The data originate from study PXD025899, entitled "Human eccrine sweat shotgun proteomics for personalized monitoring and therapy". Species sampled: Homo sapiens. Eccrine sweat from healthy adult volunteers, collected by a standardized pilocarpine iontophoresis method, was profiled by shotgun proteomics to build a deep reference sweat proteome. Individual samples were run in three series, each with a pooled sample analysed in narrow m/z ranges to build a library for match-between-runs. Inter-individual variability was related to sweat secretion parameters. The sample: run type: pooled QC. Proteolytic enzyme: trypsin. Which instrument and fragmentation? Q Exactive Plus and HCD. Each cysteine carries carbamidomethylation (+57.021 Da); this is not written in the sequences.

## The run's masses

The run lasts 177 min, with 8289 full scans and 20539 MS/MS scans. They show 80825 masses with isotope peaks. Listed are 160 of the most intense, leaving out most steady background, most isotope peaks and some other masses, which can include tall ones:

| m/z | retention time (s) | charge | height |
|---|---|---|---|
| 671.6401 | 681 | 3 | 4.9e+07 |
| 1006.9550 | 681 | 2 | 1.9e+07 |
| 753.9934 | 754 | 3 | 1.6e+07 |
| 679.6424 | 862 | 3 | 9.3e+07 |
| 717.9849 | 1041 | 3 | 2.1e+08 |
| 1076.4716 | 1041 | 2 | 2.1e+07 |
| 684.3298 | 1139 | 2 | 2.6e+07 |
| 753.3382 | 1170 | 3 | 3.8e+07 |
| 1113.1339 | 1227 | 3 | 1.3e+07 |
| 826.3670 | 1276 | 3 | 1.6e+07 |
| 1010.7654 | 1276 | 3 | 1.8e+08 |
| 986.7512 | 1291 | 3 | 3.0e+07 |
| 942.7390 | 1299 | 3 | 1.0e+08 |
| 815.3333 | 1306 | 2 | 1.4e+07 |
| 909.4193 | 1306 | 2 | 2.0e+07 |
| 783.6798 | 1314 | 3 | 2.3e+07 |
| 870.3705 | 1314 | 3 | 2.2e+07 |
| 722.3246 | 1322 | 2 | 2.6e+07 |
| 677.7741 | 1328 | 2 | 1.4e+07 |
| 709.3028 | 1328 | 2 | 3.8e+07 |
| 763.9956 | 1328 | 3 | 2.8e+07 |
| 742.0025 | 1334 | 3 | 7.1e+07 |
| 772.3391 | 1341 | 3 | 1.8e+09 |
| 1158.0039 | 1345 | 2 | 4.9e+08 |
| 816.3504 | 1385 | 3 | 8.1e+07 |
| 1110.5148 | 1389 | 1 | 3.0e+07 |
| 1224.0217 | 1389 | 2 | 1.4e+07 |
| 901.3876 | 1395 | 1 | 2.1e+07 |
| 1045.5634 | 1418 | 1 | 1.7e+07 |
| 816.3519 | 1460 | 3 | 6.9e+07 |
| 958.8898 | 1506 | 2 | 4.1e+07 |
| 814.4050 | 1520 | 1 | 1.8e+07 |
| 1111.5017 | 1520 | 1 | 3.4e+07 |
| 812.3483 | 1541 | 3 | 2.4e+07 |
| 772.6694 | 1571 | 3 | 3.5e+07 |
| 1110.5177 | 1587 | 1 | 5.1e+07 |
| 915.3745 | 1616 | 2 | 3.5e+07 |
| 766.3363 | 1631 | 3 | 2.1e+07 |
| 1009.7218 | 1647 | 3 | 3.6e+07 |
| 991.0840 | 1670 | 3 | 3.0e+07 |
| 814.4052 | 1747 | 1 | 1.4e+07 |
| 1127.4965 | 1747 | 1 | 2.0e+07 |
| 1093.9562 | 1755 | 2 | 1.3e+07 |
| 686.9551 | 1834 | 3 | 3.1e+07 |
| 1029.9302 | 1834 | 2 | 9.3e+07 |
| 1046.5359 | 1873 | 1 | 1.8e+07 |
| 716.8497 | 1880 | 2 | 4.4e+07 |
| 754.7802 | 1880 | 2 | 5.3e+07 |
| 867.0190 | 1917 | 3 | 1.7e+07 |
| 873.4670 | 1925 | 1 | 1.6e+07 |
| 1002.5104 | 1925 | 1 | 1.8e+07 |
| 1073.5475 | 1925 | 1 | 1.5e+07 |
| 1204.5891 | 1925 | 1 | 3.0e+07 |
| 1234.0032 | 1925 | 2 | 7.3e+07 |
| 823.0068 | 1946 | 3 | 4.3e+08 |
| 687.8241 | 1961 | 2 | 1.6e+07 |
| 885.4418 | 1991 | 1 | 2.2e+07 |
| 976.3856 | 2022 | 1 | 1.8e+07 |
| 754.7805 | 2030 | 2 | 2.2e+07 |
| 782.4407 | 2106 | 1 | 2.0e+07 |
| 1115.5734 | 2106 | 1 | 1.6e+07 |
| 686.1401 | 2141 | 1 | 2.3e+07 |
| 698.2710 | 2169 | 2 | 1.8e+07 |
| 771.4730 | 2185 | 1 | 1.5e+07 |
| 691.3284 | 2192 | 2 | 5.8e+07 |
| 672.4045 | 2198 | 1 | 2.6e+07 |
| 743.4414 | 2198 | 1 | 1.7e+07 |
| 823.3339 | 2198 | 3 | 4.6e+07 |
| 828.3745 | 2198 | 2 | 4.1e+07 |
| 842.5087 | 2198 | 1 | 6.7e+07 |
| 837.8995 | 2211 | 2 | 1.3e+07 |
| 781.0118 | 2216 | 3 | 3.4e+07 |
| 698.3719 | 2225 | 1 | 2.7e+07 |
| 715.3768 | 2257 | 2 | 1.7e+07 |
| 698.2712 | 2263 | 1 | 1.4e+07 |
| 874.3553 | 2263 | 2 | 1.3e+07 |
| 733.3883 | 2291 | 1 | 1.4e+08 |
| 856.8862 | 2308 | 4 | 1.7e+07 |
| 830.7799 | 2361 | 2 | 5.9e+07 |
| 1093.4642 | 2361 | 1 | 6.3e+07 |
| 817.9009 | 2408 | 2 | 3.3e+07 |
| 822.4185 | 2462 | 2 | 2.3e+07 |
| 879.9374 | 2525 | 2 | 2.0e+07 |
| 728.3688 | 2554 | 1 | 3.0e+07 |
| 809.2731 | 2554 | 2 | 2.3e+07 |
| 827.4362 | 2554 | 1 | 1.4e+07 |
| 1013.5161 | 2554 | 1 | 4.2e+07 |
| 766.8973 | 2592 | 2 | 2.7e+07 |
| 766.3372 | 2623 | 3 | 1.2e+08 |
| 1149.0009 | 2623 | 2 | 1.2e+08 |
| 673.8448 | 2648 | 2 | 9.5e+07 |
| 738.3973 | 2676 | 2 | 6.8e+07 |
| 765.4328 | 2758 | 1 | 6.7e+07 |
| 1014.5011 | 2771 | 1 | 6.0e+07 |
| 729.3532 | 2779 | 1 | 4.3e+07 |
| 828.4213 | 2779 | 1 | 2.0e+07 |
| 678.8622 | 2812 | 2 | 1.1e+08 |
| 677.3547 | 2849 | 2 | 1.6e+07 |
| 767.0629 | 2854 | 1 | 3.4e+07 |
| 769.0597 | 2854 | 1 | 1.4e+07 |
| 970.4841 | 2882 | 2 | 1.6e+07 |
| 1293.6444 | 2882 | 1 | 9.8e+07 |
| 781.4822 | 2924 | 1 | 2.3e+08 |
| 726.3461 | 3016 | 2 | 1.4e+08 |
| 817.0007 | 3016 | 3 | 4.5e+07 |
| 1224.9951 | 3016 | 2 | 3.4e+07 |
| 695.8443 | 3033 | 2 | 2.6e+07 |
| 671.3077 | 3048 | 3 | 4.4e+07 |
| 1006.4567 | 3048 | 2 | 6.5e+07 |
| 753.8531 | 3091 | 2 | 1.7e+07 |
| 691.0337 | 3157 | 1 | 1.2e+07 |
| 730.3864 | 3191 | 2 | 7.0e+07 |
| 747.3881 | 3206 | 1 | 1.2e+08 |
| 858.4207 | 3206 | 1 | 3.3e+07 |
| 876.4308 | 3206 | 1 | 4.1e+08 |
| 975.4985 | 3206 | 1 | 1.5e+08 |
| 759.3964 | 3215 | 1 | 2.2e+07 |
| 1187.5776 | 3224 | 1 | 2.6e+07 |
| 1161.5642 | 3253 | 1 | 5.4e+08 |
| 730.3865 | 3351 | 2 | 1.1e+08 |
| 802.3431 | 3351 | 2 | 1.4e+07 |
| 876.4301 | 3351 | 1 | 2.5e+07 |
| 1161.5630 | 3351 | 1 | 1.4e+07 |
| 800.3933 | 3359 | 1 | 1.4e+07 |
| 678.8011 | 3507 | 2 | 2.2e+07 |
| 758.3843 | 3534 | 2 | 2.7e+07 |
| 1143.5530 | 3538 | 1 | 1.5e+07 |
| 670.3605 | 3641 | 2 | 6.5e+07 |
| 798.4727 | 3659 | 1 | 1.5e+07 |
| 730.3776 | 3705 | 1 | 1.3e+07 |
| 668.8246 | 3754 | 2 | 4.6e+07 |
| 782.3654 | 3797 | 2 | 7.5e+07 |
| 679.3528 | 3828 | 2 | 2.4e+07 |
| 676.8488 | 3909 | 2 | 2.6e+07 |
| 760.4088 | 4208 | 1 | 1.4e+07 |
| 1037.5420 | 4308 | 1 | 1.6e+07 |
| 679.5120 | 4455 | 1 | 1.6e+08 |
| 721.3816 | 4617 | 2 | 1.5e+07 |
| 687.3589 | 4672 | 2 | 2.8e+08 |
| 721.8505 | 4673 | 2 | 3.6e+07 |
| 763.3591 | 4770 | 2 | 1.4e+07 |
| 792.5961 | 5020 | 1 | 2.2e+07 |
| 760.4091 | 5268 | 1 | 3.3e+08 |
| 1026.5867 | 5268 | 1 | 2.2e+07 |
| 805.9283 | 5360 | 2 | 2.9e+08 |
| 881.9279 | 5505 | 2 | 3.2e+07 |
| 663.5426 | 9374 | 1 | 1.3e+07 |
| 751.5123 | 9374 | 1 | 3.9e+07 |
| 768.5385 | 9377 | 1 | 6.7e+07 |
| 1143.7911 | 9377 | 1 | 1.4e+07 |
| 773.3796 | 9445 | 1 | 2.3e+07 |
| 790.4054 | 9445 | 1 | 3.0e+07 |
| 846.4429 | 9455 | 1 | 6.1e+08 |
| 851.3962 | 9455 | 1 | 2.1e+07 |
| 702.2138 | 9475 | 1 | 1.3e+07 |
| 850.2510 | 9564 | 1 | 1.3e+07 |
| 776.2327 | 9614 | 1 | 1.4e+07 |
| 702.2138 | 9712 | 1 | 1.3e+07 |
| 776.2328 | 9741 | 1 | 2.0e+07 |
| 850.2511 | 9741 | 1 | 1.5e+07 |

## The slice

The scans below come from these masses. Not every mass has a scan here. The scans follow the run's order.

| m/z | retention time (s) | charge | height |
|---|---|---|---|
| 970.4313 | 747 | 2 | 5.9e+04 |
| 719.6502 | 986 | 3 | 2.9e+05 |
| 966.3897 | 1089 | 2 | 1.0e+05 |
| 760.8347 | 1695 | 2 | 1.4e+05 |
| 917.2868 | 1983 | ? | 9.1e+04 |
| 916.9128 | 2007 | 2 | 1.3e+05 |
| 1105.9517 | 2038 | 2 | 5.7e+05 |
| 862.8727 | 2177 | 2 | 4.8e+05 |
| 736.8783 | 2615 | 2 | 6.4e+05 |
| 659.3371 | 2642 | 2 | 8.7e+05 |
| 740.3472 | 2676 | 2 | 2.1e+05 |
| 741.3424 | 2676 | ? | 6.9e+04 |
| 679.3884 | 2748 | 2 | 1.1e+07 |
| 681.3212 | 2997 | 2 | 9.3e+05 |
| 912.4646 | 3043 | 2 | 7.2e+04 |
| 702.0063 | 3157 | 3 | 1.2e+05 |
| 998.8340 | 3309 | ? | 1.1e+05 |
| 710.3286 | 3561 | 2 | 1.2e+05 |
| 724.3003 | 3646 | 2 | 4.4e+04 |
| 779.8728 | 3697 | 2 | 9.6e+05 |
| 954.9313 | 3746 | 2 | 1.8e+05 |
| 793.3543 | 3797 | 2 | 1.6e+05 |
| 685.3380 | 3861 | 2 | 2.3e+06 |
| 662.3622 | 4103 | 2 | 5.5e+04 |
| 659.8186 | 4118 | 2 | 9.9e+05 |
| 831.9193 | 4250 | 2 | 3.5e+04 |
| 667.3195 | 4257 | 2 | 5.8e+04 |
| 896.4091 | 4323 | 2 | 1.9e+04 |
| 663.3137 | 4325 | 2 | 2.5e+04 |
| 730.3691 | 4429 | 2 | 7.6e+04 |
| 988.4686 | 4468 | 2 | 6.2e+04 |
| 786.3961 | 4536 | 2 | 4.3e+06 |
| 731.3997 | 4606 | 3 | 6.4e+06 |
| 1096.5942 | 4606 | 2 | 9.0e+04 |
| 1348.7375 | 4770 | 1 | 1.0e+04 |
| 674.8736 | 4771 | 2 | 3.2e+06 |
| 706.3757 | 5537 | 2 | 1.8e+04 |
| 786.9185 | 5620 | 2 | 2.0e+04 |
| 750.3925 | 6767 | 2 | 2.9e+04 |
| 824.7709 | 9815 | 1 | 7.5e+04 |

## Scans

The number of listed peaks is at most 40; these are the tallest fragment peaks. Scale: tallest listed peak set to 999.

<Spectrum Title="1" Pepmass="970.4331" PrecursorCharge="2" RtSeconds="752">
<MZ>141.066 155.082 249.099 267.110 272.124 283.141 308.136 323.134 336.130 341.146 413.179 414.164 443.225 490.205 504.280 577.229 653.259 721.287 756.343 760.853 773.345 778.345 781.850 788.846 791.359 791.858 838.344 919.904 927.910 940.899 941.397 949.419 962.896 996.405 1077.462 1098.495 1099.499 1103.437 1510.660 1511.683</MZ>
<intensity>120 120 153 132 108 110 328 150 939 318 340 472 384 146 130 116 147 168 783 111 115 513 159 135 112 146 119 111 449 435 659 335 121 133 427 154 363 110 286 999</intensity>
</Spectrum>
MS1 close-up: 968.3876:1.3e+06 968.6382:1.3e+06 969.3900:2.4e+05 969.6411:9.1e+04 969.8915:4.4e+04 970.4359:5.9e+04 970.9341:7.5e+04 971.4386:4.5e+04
First choice: EAASAPGSGNPCHEASAAQK, probability 80%
Ions assigned:
ion	m/z
b3	272.12
b4-H2O	341.15
y5	504.28
y16++	791.36
y16++ 13C	791.86
y10	1098.50
y15	1510.66

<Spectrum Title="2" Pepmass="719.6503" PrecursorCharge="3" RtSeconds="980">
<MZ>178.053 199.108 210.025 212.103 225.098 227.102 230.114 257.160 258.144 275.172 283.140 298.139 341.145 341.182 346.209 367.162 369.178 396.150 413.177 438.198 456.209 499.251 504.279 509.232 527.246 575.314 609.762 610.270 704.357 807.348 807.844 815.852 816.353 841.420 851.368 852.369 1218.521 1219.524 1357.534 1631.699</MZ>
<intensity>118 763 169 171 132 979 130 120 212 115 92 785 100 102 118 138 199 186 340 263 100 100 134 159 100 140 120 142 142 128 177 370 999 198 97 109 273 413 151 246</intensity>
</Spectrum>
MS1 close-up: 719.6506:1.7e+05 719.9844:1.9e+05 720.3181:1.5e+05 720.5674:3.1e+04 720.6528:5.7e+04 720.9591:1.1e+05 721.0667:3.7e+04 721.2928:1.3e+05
First choice: AFPEHFTYEPNEADAAQGY, probability 35%
Ions assigned:
ion	m/z
y3	367.16
y4	438.20
y5	509.23
b10++	610.27
b14-H2O++	815.85
b15-H2O++	851.37
b10	1219.52

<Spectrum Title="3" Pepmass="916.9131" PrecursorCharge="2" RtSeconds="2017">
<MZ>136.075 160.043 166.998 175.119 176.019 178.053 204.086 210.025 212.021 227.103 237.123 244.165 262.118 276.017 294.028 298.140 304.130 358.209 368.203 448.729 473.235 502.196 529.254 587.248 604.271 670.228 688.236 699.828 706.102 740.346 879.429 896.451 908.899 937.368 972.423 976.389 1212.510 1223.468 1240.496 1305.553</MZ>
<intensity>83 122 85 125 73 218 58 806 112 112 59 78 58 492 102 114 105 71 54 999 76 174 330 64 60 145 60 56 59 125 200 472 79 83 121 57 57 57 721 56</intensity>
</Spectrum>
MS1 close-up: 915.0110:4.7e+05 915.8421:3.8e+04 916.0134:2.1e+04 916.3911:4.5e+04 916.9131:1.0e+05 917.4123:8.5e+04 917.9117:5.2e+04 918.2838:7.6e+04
First choice: SSFNPAMSDPNRPPCR, probability 90%
Ions assigned:
ion	m/z
y1	175.12
b3-H2O	304.13
PNR internal	368.20
PAMSD internal	502.20
y4	529.25
b6-NH3	587.25
b6	604.27
y7-NH3	879.43
y7	896.45
b9	937.37

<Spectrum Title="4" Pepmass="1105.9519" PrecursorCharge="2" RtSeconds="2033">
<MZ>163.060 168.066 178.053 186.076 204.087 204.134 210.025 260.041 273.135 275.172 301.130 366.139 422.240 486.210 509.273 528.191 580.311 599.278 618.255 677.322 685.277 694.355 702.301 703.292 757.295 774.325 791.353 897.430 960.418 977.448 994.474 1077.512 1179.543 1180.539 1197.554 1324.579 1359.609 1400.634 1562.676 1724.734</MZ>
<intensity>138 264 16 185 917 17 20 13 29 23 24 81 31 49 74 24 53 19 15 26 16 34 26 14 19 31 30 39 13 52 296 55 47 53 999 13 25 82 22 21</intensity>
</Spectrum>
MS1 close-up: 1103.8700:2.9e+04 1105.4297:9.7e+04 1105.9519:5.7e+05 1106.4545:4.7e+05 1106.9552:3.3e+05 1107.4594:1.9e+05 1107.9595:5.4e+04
First choice: NWN[Glycan:HexNAc2Hex5]ASFAGK, probability 90%
Ions assigned:
ion	m/z
oxonium HexNAc-2H2O	168.07
oxonium HexNAc-H2O	186.08
oxonium HexNAc	204.09
y2	204.13
a2	273.14
y3	275.17
b2	301.13
oxonium HexHexNAc	366.14
y4	422.24
b4	486.21
y5	509.27
oxonium Hex2HexNAc	528.19
y6	580.31
Y1++	599.28
y7-NH3	677.32
y7	694.36
b6-H2O	702.30
b6-NH3	703.29
b7-NH3	774.33
b7	791.35
Y0	994.47
Y1	1197.55
Y2	1400.63
Y3	1562.68
Y4	1724.73

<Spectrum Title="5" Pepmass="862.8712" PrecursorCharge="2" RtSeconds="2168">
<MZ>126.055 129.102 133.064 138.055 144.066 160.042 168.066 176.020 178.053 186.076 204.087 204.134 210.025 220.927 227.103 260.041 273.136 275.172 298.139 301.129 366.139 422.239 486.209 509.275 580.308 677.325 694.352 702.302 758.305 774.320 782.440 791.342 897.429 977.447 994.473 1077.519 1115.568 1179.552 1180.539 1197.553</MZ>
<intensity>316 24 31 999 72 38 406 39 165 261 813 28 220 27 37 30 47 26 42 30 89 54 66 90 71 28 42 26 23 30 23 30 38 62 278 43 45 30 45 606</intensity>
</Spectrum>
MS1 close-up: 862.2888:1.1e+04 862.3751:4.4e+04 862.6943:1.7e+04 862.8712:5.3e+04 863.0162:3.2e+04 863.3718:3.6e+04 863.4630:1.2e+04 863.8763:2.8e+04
First choice: NWN[Glycan:HexNAc2Hex2]ASFAGK, probability 90%
Ions assigned:
ion	m/z
y1-H2O	129.10
oxonium HexNAc fragment	138.06
oxonium HexNAc fragment	144.07
oxonium HexNAc-2H2O	168.07
oxonium HexNAc-H2O	186.08
oxonium HexNAc	204.09
y2	204.13
a2	273.14
y3	275.17
b2	301.13
oxonium HexHexNAc	366.14
y4	422.24
b4	486.21
y5	509.28
y6	580.31
y7-NH3	677.33
y7	694.35
b6-H2O	702.30
b7-NH3	774.32
b7	791.34
Y0	994.47
Y1	1197.55

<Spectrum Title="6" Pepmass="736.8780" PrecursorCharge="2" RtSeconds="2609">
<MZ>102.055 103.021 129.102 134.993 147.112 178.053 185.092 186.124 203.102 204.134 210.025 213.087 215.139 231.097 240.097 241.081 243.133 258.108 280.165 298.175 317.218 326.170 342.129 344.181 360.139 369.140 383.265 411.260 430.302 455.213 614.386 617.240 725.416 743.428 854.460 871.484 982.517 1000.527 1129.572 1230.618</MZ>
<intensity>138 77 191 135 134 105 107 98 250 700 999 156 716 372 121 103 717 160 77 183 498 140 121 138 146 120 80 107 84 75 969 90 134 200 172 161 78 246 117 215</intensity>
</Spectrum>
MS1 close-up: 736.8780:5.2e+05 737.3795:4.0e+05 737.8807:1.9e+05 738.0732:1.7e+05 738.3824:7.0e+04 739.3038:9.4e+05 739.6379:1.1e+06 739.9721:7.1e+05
First choice: LETEEQEPSIIGK, probability 99%
Ions assigned:
ion	m/z
imm E	102.06
y1-H2O	129.10
y1	147.11
PS internal	185.09
y2-H2O	186.12
ET-CO internal	203.10
y2	204.13
ET-H2O internal	213.09
a2	215.14
ET internal	231.10
EQ-H2O internal	240.10
b2	243.13
EQ internal	258.11
PSI-H2O internal	280.17
PSI internal	298.18
y3	317.22
b3-H2O	326.17
ETE-H2O internal	342.13
b3	344.18
ETE internal	360.14
PSII internal	411.26
y4	430.30
b4-H2O	455.21
y6	614.39
y7-H2O	725.42
y7	743.43
y8-NH3	854.46
y8	871.48
y9-H2O	982.52
y9	1000.53
y10	1129.57
y11	1230.62

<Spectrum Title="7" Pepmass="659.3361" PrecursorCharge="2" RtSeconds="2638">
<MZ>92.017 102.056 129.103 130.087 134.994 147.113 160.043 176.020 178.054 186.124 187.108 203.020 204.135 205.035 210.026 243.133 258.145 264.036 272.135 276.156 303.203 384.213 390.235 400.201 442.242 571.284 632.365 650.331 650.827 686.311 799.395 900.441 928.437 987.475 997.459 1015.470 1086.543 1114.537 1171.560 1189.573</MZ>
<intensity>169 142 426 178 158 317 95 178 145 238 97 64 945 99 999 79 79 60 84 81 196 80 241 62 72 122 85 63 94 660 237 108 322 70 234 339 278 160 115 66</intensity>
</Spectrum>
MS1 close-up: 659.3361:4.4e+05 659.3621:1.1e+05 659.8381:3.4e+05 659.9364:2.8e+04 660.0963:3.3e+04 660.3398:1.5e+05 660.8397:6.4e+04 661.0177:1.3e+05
First choice: DAVREIDDSIGK, probability 90%
Ions assigned:
ion	m/z
imm E	102.06
y1-H2O	129.10
y1-NH3	130.09
y1	147.11
y2-H2O	186.12
y2-NH3	187.11
y2	204.14
a3	258.15
b7++	400.20
b4	442.24
b5	571.28
precursor-H2O++	650.33
precursor-NH3++	650.83
b7	799.40
a10	1086.54
b10	1114.54
b11	1171.56

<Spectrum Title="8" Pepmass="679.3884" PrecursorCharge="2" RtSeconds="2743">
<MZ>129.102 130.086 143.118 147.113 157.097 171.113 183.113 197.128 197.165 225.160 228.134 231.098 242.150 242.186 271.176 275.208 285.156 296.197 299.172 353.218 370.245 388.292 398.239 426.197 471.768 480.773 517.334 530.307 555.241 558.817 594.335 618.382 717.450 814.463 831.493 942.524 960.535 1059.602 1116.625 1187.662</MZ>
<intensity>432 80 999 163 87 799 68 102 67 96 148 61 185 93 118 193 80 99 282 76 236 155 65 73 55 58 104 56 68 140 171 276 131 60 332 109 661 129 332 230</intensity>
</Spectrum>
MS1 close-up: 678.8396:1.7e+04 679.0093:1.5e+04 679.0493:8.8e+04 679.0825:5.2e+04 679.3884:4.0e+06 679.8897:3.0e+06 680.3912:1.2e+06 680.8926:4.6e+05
First choice: GLAGVENVTELKK, probability 99%
Ions assigned:
ion	m/z
y1-H2O	129.10
y1-NH3	130.09
a2	143.12
y1	147.11
GV internal	157.10
b2	171.11
AGV internal	228.13
TE internal	231.10
b3	242.15
LK internal	242.19
a4	271.18
y2	275.21
b4	299.17
a5	370.25
y3	388.29
b5	398.24
y8-H2O++	471.77
y8++	480.77
y4	517.33
y9++	530.31
y10++	558.82
y11++	594.34
y5	618.38
y6	717.45
y7-NH3	814.46
y7	831.49
y8-H2O	942.52
y8	960.54
y9	1059.60
y10	1116.63
y11	1187.66

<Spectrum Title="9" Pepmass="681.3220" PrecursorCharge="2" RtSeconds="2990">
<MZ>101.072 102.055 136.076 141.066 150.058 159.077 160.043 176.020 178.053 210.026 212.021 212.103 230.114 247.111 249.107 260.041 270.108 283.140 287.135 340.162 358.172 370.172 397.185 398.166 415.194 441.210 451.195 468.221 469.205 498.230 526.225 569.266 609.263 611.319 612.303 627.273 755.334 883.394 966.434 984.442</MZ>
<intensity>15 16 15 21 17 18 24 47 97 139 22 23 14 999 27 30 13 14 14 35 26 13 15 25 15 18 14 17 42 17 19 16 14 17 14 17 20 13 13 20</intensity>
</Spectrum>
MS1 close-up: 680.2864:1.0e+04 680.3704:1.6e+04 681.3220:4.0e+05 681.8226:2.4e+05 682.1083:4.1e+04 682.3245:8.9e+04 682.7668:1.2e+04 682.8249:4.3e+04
First choice: GTEGAAGTGAQTLPM, probability 60%
Ions assigned:
ion	m/z
imm Q	101.07
imm E	102.06
b2-H2O	141.07
y1	150.06
b2	159.08
QT-H2O internal	212.10
QT internal	230.11
y2	247.11
b3-H2O	270.11
AGTG internal	287.14
TGAQ internal	358.17
b5-H2O	398.17
b6-H2O	469.21
b7-H2O	526.23
b8-H2O	627.27
b10-H2O	755.33
b11-H2O	883.39
b12-H2O	984.44

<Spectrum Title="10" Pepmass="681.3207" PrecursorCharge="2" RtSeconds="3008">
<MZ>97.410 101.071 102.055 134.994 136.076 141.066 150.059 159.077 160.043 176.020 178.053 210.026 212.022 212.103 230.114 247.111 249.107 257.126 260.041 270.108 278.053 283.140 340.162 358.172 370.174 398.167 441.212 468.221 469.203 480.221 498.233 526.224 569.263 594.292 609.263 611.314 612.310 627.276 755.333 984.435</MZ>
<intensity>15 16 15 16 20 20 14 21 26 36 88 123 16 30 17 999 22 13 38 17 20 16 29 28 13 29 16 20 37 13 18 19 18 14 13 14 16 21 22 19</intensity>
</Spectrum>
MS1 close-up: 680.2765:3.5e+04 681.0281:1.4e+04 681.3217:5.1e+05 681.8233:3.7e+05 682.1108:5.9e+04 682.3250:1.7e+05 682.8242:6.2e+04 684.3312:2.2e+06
First choice: GTEGAAGTGAQTLPM, probability 60%
Ions assigned:
ion	m/z
imm Q	101.07
imm E	102.06
b2-H2O	141.07
y1	150.06
b2	159.08
QT-H2O internal	212.10
QT internal	230.11
y2	247.11
GAQ internal	257.13
b3-H2O	270.11
TGAQ internal	358.17
b5-H2O	398.17
b6-H2O	469.20
b7-H2O	526.22
b8-H2O	627.28
b10-H2O	755.33
b12-H2O	984.44

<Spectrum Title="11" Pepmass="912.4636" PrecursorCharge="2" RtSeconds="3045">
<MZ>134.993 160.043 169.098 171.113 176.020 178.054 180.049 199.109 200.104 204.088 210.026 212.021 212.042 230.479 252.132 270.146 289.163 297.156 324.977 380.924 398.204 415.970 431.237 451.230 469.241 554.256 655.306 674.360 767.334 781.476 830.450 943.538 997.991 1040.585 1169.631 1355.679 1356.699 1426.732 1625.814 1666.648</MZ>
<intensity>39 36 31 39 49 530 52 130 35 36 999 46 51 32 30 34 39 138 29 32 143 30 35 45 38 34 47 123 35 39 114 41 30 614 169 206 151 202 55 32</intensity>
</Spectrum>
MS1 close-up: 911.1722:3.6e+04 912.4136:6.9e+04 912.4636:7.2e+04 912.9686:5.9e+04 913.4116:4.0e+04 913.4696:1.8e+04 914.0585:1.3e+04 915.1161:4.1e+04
First choice: TPAQAGEEPLGVGSVAAGGR, probability 99%
Ions assigned:
ion	m/z
PA internal	169.10
a2	171.11
b2	199.11
AQ internal	200.10
b3-H2O	252.13
b3	270.15
y3	289.16
PAQ internal	297.16
b4	398.20
y5	431.24
b5-H2O	451.23
b5	469.24
PAQAGE internal	554.26
b7	655.31
y8	674.36
y10	830.45
y11	943.54
y12	1040.59
y13	1169.63
y16	1426.73

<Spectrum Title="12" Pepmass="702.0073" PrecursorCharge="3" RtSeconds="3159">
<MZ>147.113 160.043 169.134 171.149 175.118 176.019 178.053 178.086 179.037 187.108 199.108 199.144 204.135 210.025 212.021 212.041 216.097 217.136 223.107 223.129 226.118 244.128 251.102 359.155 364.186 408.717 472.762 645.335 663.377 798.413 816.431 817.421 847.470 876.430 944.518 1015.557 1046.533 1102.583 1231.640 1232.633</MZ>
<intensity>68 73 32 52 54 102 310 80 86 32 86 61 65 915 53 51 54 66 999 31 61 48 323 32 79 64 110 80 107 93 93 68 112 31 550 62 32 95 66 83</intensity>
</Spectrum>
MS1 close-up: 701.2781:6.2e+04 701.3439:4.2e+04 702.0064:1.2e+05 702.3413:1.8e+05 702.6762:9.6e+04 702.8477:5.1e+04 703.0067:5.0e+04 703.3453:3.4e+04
First choice: SYLMTNYESAPPSPQYKK, probability 99%
Ions assigned:
ion	m/z
y1	147.11
TN internal	216.10
a2	223.11
PQ internal	226.12
b2	251.10
b3	364.19
y8++	472.76
y5	663.38
y7	847.47
y8	944.52
y9	1015.56
y10	1102.58
y11	1231.64
y11 13C	1232.63

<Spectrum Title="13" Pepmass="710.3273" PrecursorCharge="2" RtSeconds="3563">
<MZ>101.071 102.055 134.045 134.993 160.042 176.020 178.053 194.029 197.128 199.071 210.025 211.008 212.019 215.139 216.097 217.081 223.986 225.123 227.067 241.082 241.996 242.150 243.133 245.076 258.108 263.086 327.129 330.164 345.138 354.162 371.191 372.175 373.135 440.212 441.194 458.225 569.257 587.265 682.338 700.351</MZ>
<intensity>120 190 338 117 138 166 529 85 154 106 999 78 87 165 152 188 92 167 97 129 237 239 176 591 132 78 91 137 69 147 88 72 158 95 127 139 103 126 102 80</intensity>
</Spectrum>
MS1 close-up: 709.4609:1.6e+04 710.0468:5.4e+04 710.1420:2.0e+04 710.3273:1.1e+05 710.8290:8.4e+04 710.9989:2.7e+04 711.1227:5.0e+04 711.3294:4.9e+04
First choice: ELESQISELQED, probability 99%
Ions assigned:
ion	m/z
imm Q	101.07
a1	102.06
y1	134.05
a2	215.14
b2-H2O	225.12
b2	243.13
y2-H2O	245.08
y2	263.09
ESQ-H2O internal	327.13
LES internal	330.16
ESQ internal	345.14
b3-H2O	354.16
ELQ internal	371.19
b3	372.18
y3-H2O	373.14
b4-H2O	441.19
LESQ internal	458.23
b5-H2O	569.26
b5	587.27
b6-H2O	682.34
b6	700.35

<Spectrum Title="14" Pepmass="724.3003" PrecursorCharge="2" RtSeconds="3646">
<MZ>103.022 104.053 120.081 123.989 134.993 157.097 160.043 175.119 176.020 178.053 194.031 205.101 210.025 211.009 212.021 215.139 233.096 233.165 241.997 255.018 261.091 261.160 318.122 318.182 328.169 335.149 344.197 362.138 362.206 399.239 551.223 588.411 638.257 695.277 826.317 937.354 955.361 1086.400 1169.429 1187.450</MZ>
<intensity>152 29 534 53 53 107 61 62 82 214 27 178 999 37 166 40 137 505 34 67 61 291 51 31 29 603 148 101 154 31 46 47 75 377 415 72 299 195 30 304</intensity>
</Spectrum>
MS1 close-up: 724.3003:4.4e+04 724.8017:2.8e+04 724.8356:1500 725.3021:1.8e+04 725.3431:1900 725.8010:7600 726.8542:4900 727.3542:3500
First choice: FLTMEMGSTDCR, probability 90%
Ions assigned:
ion	m/z
imm M	104.05
imm F	120.08
y1	175.12
TM-CO internal	205.10
LT internal	215.14
TM internal	233.10
a2	233.17
ME internal	261.09
b2	261.16
y2-NH3	318.12
y2	335.15
b3-H2O	344.20
TME internal	362.14
b3	362.21
y4	551.22
y5	638.26
y6	695.28
y7	826.32
y8-H2O	937.35
y8	955.36
y9	1086.40
y10-H2O	1169.43
y10	1187.45

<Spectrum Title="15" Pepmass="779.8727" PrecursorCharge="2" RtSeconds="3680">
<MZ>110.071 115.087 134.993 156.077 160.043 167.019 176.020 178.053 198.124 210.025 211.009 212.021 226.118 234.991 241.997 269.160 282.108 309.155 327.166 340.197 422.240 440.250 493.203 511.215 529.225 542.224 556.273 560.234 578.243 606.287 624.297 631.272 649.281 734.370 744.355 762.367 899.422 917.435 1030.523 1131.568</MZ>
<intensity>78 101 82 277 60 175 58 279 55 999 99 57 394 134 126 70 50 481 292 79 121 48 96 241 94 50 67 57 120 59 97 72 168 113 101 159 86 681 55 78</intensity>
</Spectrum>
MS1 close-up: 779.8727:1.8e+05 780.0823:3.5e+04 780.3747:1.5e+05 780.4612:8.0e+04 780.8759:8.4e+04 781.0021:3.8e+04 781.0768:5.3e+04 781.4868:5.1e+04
First choice: DSPQTIPTYTDALH, probability 99%
Ions assigned:
ion	m/z
imm H	110.07
y1	156.08
y2	269.16
b3-H2O	282.11
PQT-H2O internal	309.16
PQT internal	327.17
y3	340.20
PQTI internal	440.25
b5-H2O	511.22
b5	529.23
y5	556.27
PTYTD internal	578.24
b6-H2O	624.30
PTYTDA internal	649.28
y8-H2O	899.42
y8	917.44
y9	1030.52
y10	1131.57

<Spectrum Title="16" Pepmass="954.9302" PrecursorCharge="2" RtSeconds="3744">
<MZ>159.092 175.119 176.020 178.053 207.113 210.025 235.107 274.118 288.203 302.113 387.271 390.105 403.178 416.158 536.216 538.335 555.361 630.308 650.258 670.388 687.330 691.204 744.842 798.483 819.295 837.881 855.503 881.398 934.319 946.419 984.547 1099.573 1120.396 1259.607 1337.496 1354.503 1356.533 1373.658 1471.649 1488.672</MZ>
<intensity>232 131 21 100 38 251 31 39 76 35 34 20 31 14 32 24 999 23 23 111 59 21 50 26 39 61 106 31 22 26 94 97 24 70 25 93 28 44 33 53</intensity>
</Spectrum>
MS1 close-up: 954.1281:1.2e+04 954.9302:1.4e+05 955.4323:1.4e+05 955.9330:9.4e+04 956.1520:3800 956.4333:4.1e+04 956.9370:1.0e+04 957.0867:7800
First choice: FSWDNCDEGKDPAVIR, probability 99%
Ions assigned:
ion	m/z
imm W	159.09
y1	175.12
a2	207.11
b2	235.11
SW internal	274.12
y2	288.20
WD internal	302.11
y3	387.27
DNC internal	390.11
b3-H2O	403.18
WDN internal	416.16
b4	536.22
y5-NH3	538.34
y5	555.36
y11++	630.31
b5	650.26
y6	670.39
y12++	687.33
y13++	744.84
y7	798.48
y14++	837.88
y8	855.50
y15++	881.40
precursor-NH3++	946.42
y9	984.55
y10	1099.57
y11	1259.61
b11	1354.50
y12	1373.66
y13-NH3	1471.65
y13	1488.67

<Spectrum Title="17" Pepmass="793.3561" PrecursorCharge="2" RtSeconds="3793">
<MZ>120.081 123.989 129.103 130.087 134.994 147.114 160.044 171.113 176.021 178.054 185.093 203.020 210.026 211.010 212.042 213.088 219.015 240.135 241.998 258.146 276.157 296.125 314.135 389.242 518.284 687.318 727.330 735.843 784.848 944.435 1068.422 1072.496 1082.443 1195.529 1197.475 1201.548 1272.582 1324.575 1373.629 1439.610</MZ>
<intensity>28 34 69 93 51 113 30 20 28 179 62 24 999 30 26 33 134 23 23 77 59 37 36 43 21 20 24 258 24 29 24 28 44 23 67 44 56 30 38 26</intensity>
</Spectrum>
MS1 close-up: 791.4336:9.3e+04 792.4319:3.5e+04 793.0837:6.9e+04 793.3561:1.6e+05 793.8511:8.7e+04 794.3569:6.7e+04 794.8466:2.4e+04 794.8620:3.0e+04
First choice: DPTAEQFQEELEK and a sodium ion in place of a proton (+21.982 Da), position not fixed by the fragments, probability 90%
Ions assigned:
ion	m/z
imm F	120.08
y1-H2O	129.10
y1-NH3	130.09
y1	147.11
a2	185.09
b2	213.09
y2-H2O	258.15
y2	276.16
b3-H2O	296.13
b3	314.14
y3	389.24
y4	518.28
y11++	687.32
y12-NH3++	727.33
y12++	735.84
precursor-NH3++	784.85
y7	944.44
b9	1068.42
y8	1072.50
b10	1197.48
y9	1201.55
y10	1272.58
y11	1373.63
b12	1439.61

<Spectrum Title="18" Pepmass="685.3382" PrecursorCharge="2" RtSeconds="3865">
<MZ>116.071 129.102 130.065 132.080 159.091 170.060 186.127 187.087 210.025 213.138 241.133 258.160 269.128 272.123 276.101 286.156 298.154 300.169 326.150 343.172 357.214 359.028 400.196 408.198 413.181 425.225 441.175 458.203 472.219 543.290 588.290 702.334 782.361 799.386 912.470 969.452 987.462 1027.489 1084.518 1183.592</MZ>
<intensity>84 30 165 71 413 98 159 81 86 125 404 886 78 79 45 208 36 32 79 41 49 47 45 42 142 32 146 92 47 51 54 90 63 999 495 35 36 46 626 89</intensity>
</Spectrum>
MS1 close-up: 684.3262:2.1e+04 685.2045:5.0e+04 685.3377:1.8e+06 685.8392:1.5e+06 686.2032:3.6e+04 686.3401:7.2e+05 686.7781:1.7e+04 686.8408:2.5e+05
First choice: WVGDLPNGRVCP, probability 99%
Ions assigned:
ion	m/z
y1	116.07
imm W	159.09
a2	258.16
VGD internal	272.12
y2	276.10
b2	286.16
b3	343.17
y7++	400.20
PNGR internal	425.23
b4	458.20
y5	588.29
y6	702.33
y7-NH3	782.36
y7	799.39
y8	912.47
y9	1027.49
y10	1084.52
y11	1183.59

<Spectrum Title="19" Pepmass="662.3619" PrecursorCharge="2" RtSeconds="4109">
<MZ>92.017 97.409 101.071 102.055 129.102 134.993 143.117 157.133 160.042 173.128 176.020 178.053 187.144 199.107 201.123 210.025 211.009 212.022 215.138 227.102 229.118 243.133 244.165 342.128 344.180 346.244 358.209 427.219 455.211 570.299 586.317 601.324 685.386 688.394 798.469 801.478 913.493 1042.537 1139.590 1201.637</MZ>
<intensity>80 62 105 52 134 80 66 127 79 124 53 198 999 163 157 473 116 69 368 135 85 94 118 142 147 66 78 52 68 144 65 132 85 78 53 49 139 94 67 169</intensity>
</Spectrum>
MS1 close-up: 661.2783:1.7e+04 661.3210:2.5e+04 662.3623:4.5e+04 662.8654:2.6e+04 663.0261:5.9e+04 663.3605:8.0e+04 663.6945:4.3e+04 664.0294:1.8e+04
First choice: ALPEDLVEVNPK, probability 99%
Ions assigned:
ion	m/z
imm E	102.06
y1-H2O	129.10
a2	157.13
y2	244.17
y3	358.21
y10++	570.30
y5	586.32
y6	685.39
y7	798.47
y8	913.49
y9	1042.54
y10	1139.59

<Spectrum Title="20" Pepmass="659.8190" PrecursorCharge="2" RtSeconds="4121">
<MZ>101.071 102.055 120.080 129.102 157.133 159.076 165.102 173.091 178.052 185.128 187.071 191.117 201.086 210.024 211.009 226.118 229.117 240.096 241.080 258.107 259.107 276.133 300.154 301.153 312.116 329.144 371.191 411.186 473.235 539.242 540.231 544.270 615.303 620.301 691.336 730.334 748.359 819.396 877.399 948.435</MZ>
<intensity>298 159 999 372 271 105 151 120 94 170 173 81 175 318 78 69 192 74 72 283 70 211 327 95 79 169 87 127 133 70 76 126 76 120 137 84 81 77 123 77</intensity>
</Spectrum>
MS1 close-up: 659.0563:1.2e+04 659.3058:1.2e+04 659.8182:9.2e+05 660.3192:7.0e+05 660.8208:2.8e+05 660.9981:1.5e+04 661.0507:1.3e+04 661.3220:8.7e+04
First choice: QEALELM[Oxidation]NQNL, probability 65%
Ions assigned:
ion	m/z
a1	101.07
imm E	102.06
y2-NH3	229.12
b2-H2O	240.10
b2-NH3	241.08
b2	258.11
a3	301.15
b3-NH3	312.12
b3	329.14
y6	748.36
y7	877.40

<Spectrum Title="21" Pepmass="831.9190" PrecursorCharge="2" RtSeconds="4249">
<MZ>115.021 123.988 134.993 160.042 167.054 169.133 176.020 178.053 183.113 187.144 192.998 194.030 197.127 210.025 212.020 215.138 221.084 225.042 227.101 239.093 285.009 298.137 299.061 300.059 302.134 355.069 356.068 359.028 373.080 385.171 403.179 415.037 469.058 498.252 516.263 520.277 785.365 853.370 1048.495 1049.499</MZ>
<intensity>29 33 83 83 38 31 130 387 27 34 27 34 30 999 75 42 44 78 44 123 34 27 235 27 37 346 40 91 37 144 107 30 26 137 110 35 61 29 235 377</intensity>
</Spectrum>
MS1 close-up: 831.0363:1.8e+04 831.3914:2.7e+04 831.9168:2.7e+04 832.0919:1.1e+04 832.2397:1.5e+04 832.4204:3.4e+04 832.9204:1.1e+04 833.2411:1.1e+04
First choice: SDVTLVPVSCSELEK, probability 55%
Ions assigned:
ion	m/z
b3	302.13
b4-H2O	385.17
b4	403.18
b5-H2O	498.25
b5	516.26
y9	1048.50

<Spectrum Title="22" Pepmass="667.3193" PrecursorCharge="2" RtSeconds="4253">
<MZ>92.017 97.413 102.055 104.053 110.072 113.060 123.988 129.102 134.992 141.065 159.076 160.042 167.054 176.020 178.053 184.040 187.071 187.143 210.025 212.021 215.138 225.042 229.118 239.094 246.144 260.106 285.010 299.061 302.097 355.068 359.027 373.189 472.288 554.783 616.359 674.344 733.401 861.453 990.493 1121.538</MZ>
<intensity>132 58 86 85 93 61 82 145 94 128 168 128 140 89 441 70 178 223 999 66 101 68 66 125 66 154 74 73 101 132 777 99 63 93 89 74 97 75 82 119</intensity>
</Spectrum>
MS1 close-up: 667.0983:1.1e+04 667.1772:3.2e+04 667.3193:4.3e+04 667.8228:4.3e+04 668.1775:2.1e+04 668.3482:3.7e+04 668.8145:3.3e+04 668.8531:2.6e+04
First choice: GEDGEMVKLENL, probability 70%
Ions assigned:
ion	m/z
imm E	102.06
imm M	104.05
a2	159.08
b2	187.07
y2-NH3	229.12
y2	246.14
b3	302.10
y5	616.36

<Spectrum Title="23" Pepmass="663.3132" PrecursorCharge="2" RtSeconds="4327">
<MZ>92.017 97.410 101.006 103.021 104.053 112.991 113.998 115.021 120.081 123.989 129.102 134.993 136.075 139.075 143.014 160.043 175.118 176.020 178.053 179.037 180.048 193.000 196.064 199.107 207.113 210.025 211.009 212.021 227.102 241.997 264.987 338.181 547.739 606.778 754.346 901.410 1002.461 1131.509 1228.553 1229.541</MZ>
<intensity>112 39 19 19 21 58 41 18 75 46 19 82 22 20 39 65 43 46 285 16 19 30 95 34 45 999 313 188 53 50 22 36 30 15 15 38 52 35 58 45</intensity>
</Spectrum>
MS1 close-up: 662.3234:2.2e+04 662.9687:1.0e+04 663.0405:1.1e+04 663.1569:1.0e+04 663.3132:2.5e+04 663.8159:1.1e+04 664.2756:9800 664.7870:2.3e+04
First choice: PPETFTWEYR, probability 90%
Ions assigned:
ion	m/z
imm F	120.08
imm Y	136.08
y1	175.12
y2	338.18
y5	754.35
y6	901.41
y7	1002.46
y8	1131.51
y9	1228.55

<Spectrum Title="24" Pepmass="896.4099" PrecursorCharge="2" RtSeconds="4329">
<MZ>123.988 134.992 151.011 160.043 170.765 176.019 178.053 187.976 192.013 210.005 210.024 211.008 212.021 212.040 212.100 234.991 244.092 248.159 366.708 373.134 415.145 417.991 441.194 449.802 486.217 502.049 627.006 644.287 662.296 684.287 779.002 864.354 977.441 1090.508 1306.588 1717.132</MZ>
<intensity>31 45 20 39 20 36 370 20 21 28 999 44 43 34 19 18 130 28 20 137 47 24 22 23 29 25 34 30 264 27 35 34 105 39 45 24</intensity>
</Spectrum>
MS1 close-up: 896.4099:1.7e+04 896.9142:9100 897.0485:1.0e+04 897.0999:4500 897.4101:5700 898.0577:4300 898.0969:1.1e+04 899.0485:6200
First choice: NEELSEILSDPSDDTK, probability 99%
Ions assigned:
ion	m/z
b2	244.09
y2	248.16
b3	373.13
DPSD internal	415.15
b4	486.22
y6-H2O	644.29
y6	662.30
b6-H2O	684.29
y8	864.35
y9	977.44
y12	1306.59

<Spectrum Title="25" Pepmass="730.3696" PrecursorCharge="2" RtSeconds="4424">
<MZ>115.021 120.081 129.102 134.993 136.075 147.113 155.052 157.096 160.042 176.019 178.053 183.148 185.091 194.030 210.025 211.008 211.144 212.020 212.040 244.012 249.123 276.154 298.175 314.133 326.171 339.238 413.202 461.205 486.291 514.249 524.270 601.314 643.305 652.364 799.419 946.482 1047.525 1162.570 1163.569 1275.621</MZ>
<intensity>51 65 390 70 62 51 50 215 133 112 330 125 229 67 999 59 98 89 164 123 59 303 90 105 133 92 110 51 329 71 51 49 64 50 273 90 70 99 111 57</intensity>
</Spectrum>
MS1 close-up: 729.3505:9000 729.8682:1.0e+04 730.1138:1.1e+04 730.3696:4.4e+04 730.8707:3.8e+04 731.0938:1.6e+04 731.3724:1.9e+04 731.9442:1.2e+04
First choice: SPIDTFPTDPIKE, probability 99%
Ions assigned:
ion	m/z
imm F	120.08
a2	157.10
b2	185.09
y2	276.15
b3	298.18
PTD internal	314.13
PID internal	326.17
PIK internal	339.24
b4	413.20
DTFP internal	461.21
y4	486.29
b5	514.25
y9++	524.27
y5	601.31
b6-H2O	643.31
PTDPIK internal	652.36
y7	799.42
y8	946.48
y9	1047.53

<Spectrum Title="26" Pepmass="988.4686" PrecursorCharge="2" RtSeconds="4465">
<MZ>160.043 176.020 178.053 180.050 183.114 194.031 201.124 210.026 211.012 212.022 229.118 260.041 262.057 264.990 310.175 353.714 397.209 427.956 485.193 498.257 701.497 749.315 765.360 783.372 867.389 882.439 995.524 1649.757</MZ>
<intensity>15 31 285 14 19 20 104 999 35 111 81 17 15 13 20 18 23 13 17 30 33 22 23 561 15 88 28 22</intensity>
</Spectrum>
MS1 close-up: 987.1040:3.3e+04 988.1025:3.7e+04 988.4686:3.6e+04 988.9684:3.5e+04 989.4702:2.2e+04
First choice: EVVGGSSDSYLVPGMTYSK, probability 90%
Ions assigned:
ion	m/z
a2	201.12
b2	229.12
b3-H2O	310.18
y3	397.21
y4	498.26
y7-H2O	765.36
y7	783.37
y8	882.44
y9	995.52

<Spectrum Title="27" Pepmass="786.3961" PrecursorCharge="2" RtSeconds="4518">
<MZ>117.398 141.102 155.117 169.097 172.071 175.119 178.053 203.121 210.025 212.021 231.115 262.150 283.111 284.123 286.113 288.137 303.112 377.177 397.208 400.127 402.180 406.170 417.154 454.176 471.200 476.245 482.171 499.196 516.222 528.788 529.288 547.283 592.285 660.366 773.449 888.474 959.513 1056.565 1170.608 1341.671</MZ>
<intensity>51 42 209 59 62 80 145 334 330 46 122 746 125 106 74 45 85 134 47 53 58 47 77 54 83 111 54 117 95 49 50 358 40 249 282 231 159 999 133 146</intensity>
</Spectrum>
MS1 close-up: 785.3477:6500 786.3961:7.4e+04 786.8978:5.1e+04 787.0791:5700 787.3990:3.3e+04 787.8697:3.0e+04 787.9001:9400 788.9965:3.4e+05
First choice: VMGNNPADLLAVDSR, probability 99%
Ions assigned:
ion	m/z
PA-CO internal	141.10
PA internal	169.10
GN internal	172.07
y1	175.12
a2	203.12
b2	231.12
y2	262.15
PAD internal	284.12
GNN internal	286.11
b3	288.14
MGN internal	303.11
y3	377.18
PADL internal	397.21
b4	402.18
MGNN internal	417.15
y4	476.25
b5-NH3	499.20
b5	516.22
y10++	528.79
y10++ 13C	529.29
y5	547.28
y6	660.37
y7	773.45
y8	888.47
y9	959.51
y10	1056.57
y11	1170.61
y13	1341.67

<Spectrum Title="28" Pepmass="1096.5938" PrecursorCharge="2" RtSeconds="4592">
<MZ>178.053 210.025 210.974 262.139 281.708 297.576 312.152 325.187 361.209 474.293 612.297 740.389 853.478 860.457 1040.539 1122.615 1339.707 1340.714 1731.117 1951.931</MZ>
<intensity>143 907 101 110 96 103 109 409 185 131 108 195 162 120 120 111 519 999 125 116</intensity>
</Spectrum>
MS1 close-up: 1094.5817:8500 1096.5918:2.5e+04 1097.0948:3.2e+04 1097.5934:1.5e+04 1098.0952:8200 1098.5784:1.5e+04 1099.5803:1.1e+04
First choice: IPGGLSEAKPATPEIQEIVDK, probability 90%
Ions assigned:
ion	m/z
y2	262.14
b4	325.19
y3	361.21
y4	474.29
b9	853.48
b12	1122.62
y12	1339.71

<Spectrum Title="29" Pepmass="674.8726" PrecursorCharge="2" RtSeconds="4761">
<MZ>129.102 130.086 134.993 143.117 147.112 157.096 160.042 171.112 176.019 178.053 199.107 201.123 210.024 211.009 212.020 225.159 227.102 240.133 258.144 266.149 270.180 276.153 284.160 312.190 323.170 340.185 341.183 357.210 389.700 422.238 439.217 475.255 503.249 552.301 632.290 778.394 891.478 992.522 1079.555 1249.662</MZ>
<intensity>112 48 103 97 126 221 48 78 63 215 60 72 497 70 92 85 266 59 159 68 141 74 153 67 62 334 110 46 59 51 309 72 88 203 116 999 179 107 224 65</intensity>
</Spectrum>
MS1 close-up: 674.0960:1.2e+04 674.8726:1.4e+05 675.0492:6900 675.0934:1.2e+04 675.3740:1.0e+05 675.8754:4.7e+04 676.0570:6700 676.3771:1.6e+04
First choice: VGLSTLPEIYEK, probability 99%
Ions assigned:
ion	m/z
a2	129.10
y1-NH3	130.09
GL-CO internal	143.12
y1	147.11
b2	157.10
GL internal	171.11
PE-CO internal	199.11
LS internal	201.12
PE internal	227.10
y2-H2O	258.14
b3	270.18
y2	276.15
TLP internal	312.19
LPE internal	340.19
b4	357.21
y6++	389.70
y3	439.22
PEIY internal	503.25
y4	552.30
PEIYE internal	632.29
y6	778.39
y7	891.48
y8	992.52
y9	1079.56
y11	1249.66

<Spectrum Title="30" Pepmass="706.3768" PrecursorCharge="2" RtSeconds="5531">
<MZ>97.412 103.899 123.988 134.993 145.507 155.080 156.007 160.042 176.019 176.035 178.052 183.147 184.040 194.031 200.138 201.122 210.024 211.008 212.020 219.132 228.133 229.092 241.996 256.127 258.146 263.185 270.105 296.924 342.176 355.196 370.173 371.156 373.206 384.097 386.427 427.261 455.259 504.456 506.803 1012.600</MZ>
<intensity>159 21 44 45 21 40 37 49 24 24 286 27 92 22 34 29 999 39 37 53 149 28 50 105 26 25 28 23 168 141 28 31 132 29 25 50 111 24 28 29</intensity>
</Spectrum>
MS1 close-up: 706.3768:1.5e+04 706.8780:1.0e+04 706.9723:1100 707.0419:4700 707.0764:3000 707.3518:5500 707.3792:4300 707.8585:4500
First choice: INNLIENIDPGTV, probability 80%
Ions assigned:
ion	m/z
a2	200.14
y2-H2O	201.12
y2	219.13
b2	228.13
PGT internal	256.13
y3-H2O	258.15
DPG internal	270.11
b3	342.18
y4-H2O	355.20
DPGT internal	371.16
y4	373.21
a4	427.26
b4	455.26

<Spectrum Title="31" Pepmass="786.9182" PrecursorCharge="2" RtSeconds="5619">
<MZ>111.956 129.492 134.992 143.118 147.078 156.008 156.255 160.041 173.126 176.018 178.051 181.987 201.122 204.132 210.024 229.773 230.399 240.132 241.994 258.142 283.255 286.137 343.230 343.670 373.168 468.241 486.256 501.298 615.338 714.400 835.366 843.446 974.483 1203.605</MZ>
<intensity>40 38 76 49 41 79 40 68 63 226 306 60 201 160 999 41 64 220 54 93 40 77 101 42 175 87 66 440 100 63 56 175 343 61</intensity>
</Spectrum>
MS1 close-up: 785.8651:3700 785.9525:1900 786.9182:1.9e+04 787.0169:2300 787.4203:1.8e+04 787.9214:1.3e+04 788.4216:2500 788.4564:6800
First choice: LSGLDIMEVNPSLGK, probability 99%
Ions assigned:
ion	m/z
a2	173.13
b2	201.12
y2	204.13
b3-H2O	240.13
b3	258.14
GLD internal	286.14
SGLD internal	373.17
b5-H2O	468.24
b5	486.26
y5	501.30
y6	615.34
y7	714.40
y8	843.45
y9	974.48

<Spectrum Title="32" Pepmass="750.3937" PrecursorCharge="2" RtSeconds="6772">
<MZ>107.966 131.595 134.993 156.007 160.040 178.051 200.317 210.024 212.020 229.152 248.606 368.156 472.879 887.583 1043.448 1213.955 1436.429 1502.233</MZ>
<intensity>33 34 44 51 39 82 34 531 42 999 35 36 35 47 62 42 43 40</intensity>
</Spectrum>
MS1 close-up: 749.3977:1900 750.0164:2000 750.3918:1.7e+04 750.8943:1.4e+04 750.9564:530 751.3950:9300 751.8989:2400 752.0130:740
First choice: TIQGTDTPCIAIIP, probability 60%
Ions assigned:
ion	m/z
y2	229.15

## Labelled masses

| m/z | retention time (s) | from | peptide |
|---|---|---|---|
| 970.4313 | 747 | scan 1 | EAASAPGSGNPCHEASAAQK (uncertain) |
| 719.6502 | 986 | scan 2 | AFPEHFTYEPNEADAAQGY (only a guess) |
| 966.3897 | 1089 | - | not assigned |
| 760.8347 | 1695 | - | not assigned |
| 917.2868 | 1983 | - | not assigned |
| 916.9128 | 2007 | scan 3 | SSFNPAMSDPNRPPCR |
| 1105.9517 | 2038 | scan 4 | NWN[Glycan:HexNAc2Hex5]ASFAGK |
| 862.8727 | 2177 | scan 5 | NWN[Glycan:HexNAc2Hex2]ASFAGK |
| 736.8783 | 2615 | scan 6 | LETEEQEPSIIGK |
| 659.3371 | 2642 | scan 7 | DAVREIDDSIGK |
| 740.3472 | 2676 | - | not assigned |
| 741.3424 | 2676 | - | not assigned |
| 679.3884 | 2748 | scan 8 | GLAGVENVTELKK |
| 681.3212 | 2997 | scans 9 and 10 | GTEGAAGTGAQTLPM (uncertain) |
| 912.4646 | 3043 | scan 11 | TPAQAGEEPLGVGSVAAGGR |
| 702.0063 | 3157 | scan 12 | SYLMTNYESAPPSPQYKK |
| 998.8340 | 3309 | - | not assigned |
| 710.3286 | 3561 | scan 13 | ELESQISELQED |
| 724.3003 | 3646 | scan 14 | FLTMEMGSTDCR |
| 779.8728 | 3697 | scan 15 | DSPQTIPTYTDALH |
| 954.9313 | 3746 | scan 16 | FSWDNCDEGKDPAVIR |
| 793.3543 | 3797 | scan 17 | DPTAEQFQEELEK, carrying a sodium ion in place of a proton (+21.982 Da) at an undetermined site |
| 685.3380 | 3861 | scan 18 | WVGDLPNGRVCP |
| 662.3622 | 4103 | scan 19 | ALPEDLVEVNPK |
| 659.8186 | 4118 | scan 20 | QEALELM[Oxidation]NQNL (uncertain) |
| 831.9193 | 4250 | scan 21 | SDVTLVPVSCSELEK (uncertain) |
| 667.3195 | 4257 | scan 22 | GEDGEMVKLENL (uncertain) |
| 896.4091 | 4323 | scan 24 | NEELSEILSDPSDDTK |
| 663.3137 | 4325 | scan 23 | PPETFTWEYR |
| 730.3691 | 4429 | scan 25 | SPIDTFPTDPIKE |
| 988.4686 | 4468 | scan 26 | EVVGGSSDSYLVPGMTYSK |
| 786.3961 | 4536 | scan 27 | VMGNNPADLLAVDSR |
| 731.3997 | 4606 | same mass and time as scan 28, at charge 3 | IPGGLSEAKPATPEIQEIVDK |
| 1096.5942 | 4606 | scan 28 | IPGGLSEAKPATPEIQEIVDK |
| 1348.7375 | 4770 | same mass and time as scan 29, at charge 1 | VGLSTLPEIYEK |
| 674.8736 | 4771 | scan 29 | VGLSTLPEIYEK |
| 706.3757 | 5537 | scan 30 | INNLIENIDPGTV (uncertain) |
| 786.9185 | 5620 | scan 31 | LSGLDIMEVNPSLGK |
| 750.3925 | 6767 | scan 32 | TIQGTDTPCIAIIP (uncertain) |
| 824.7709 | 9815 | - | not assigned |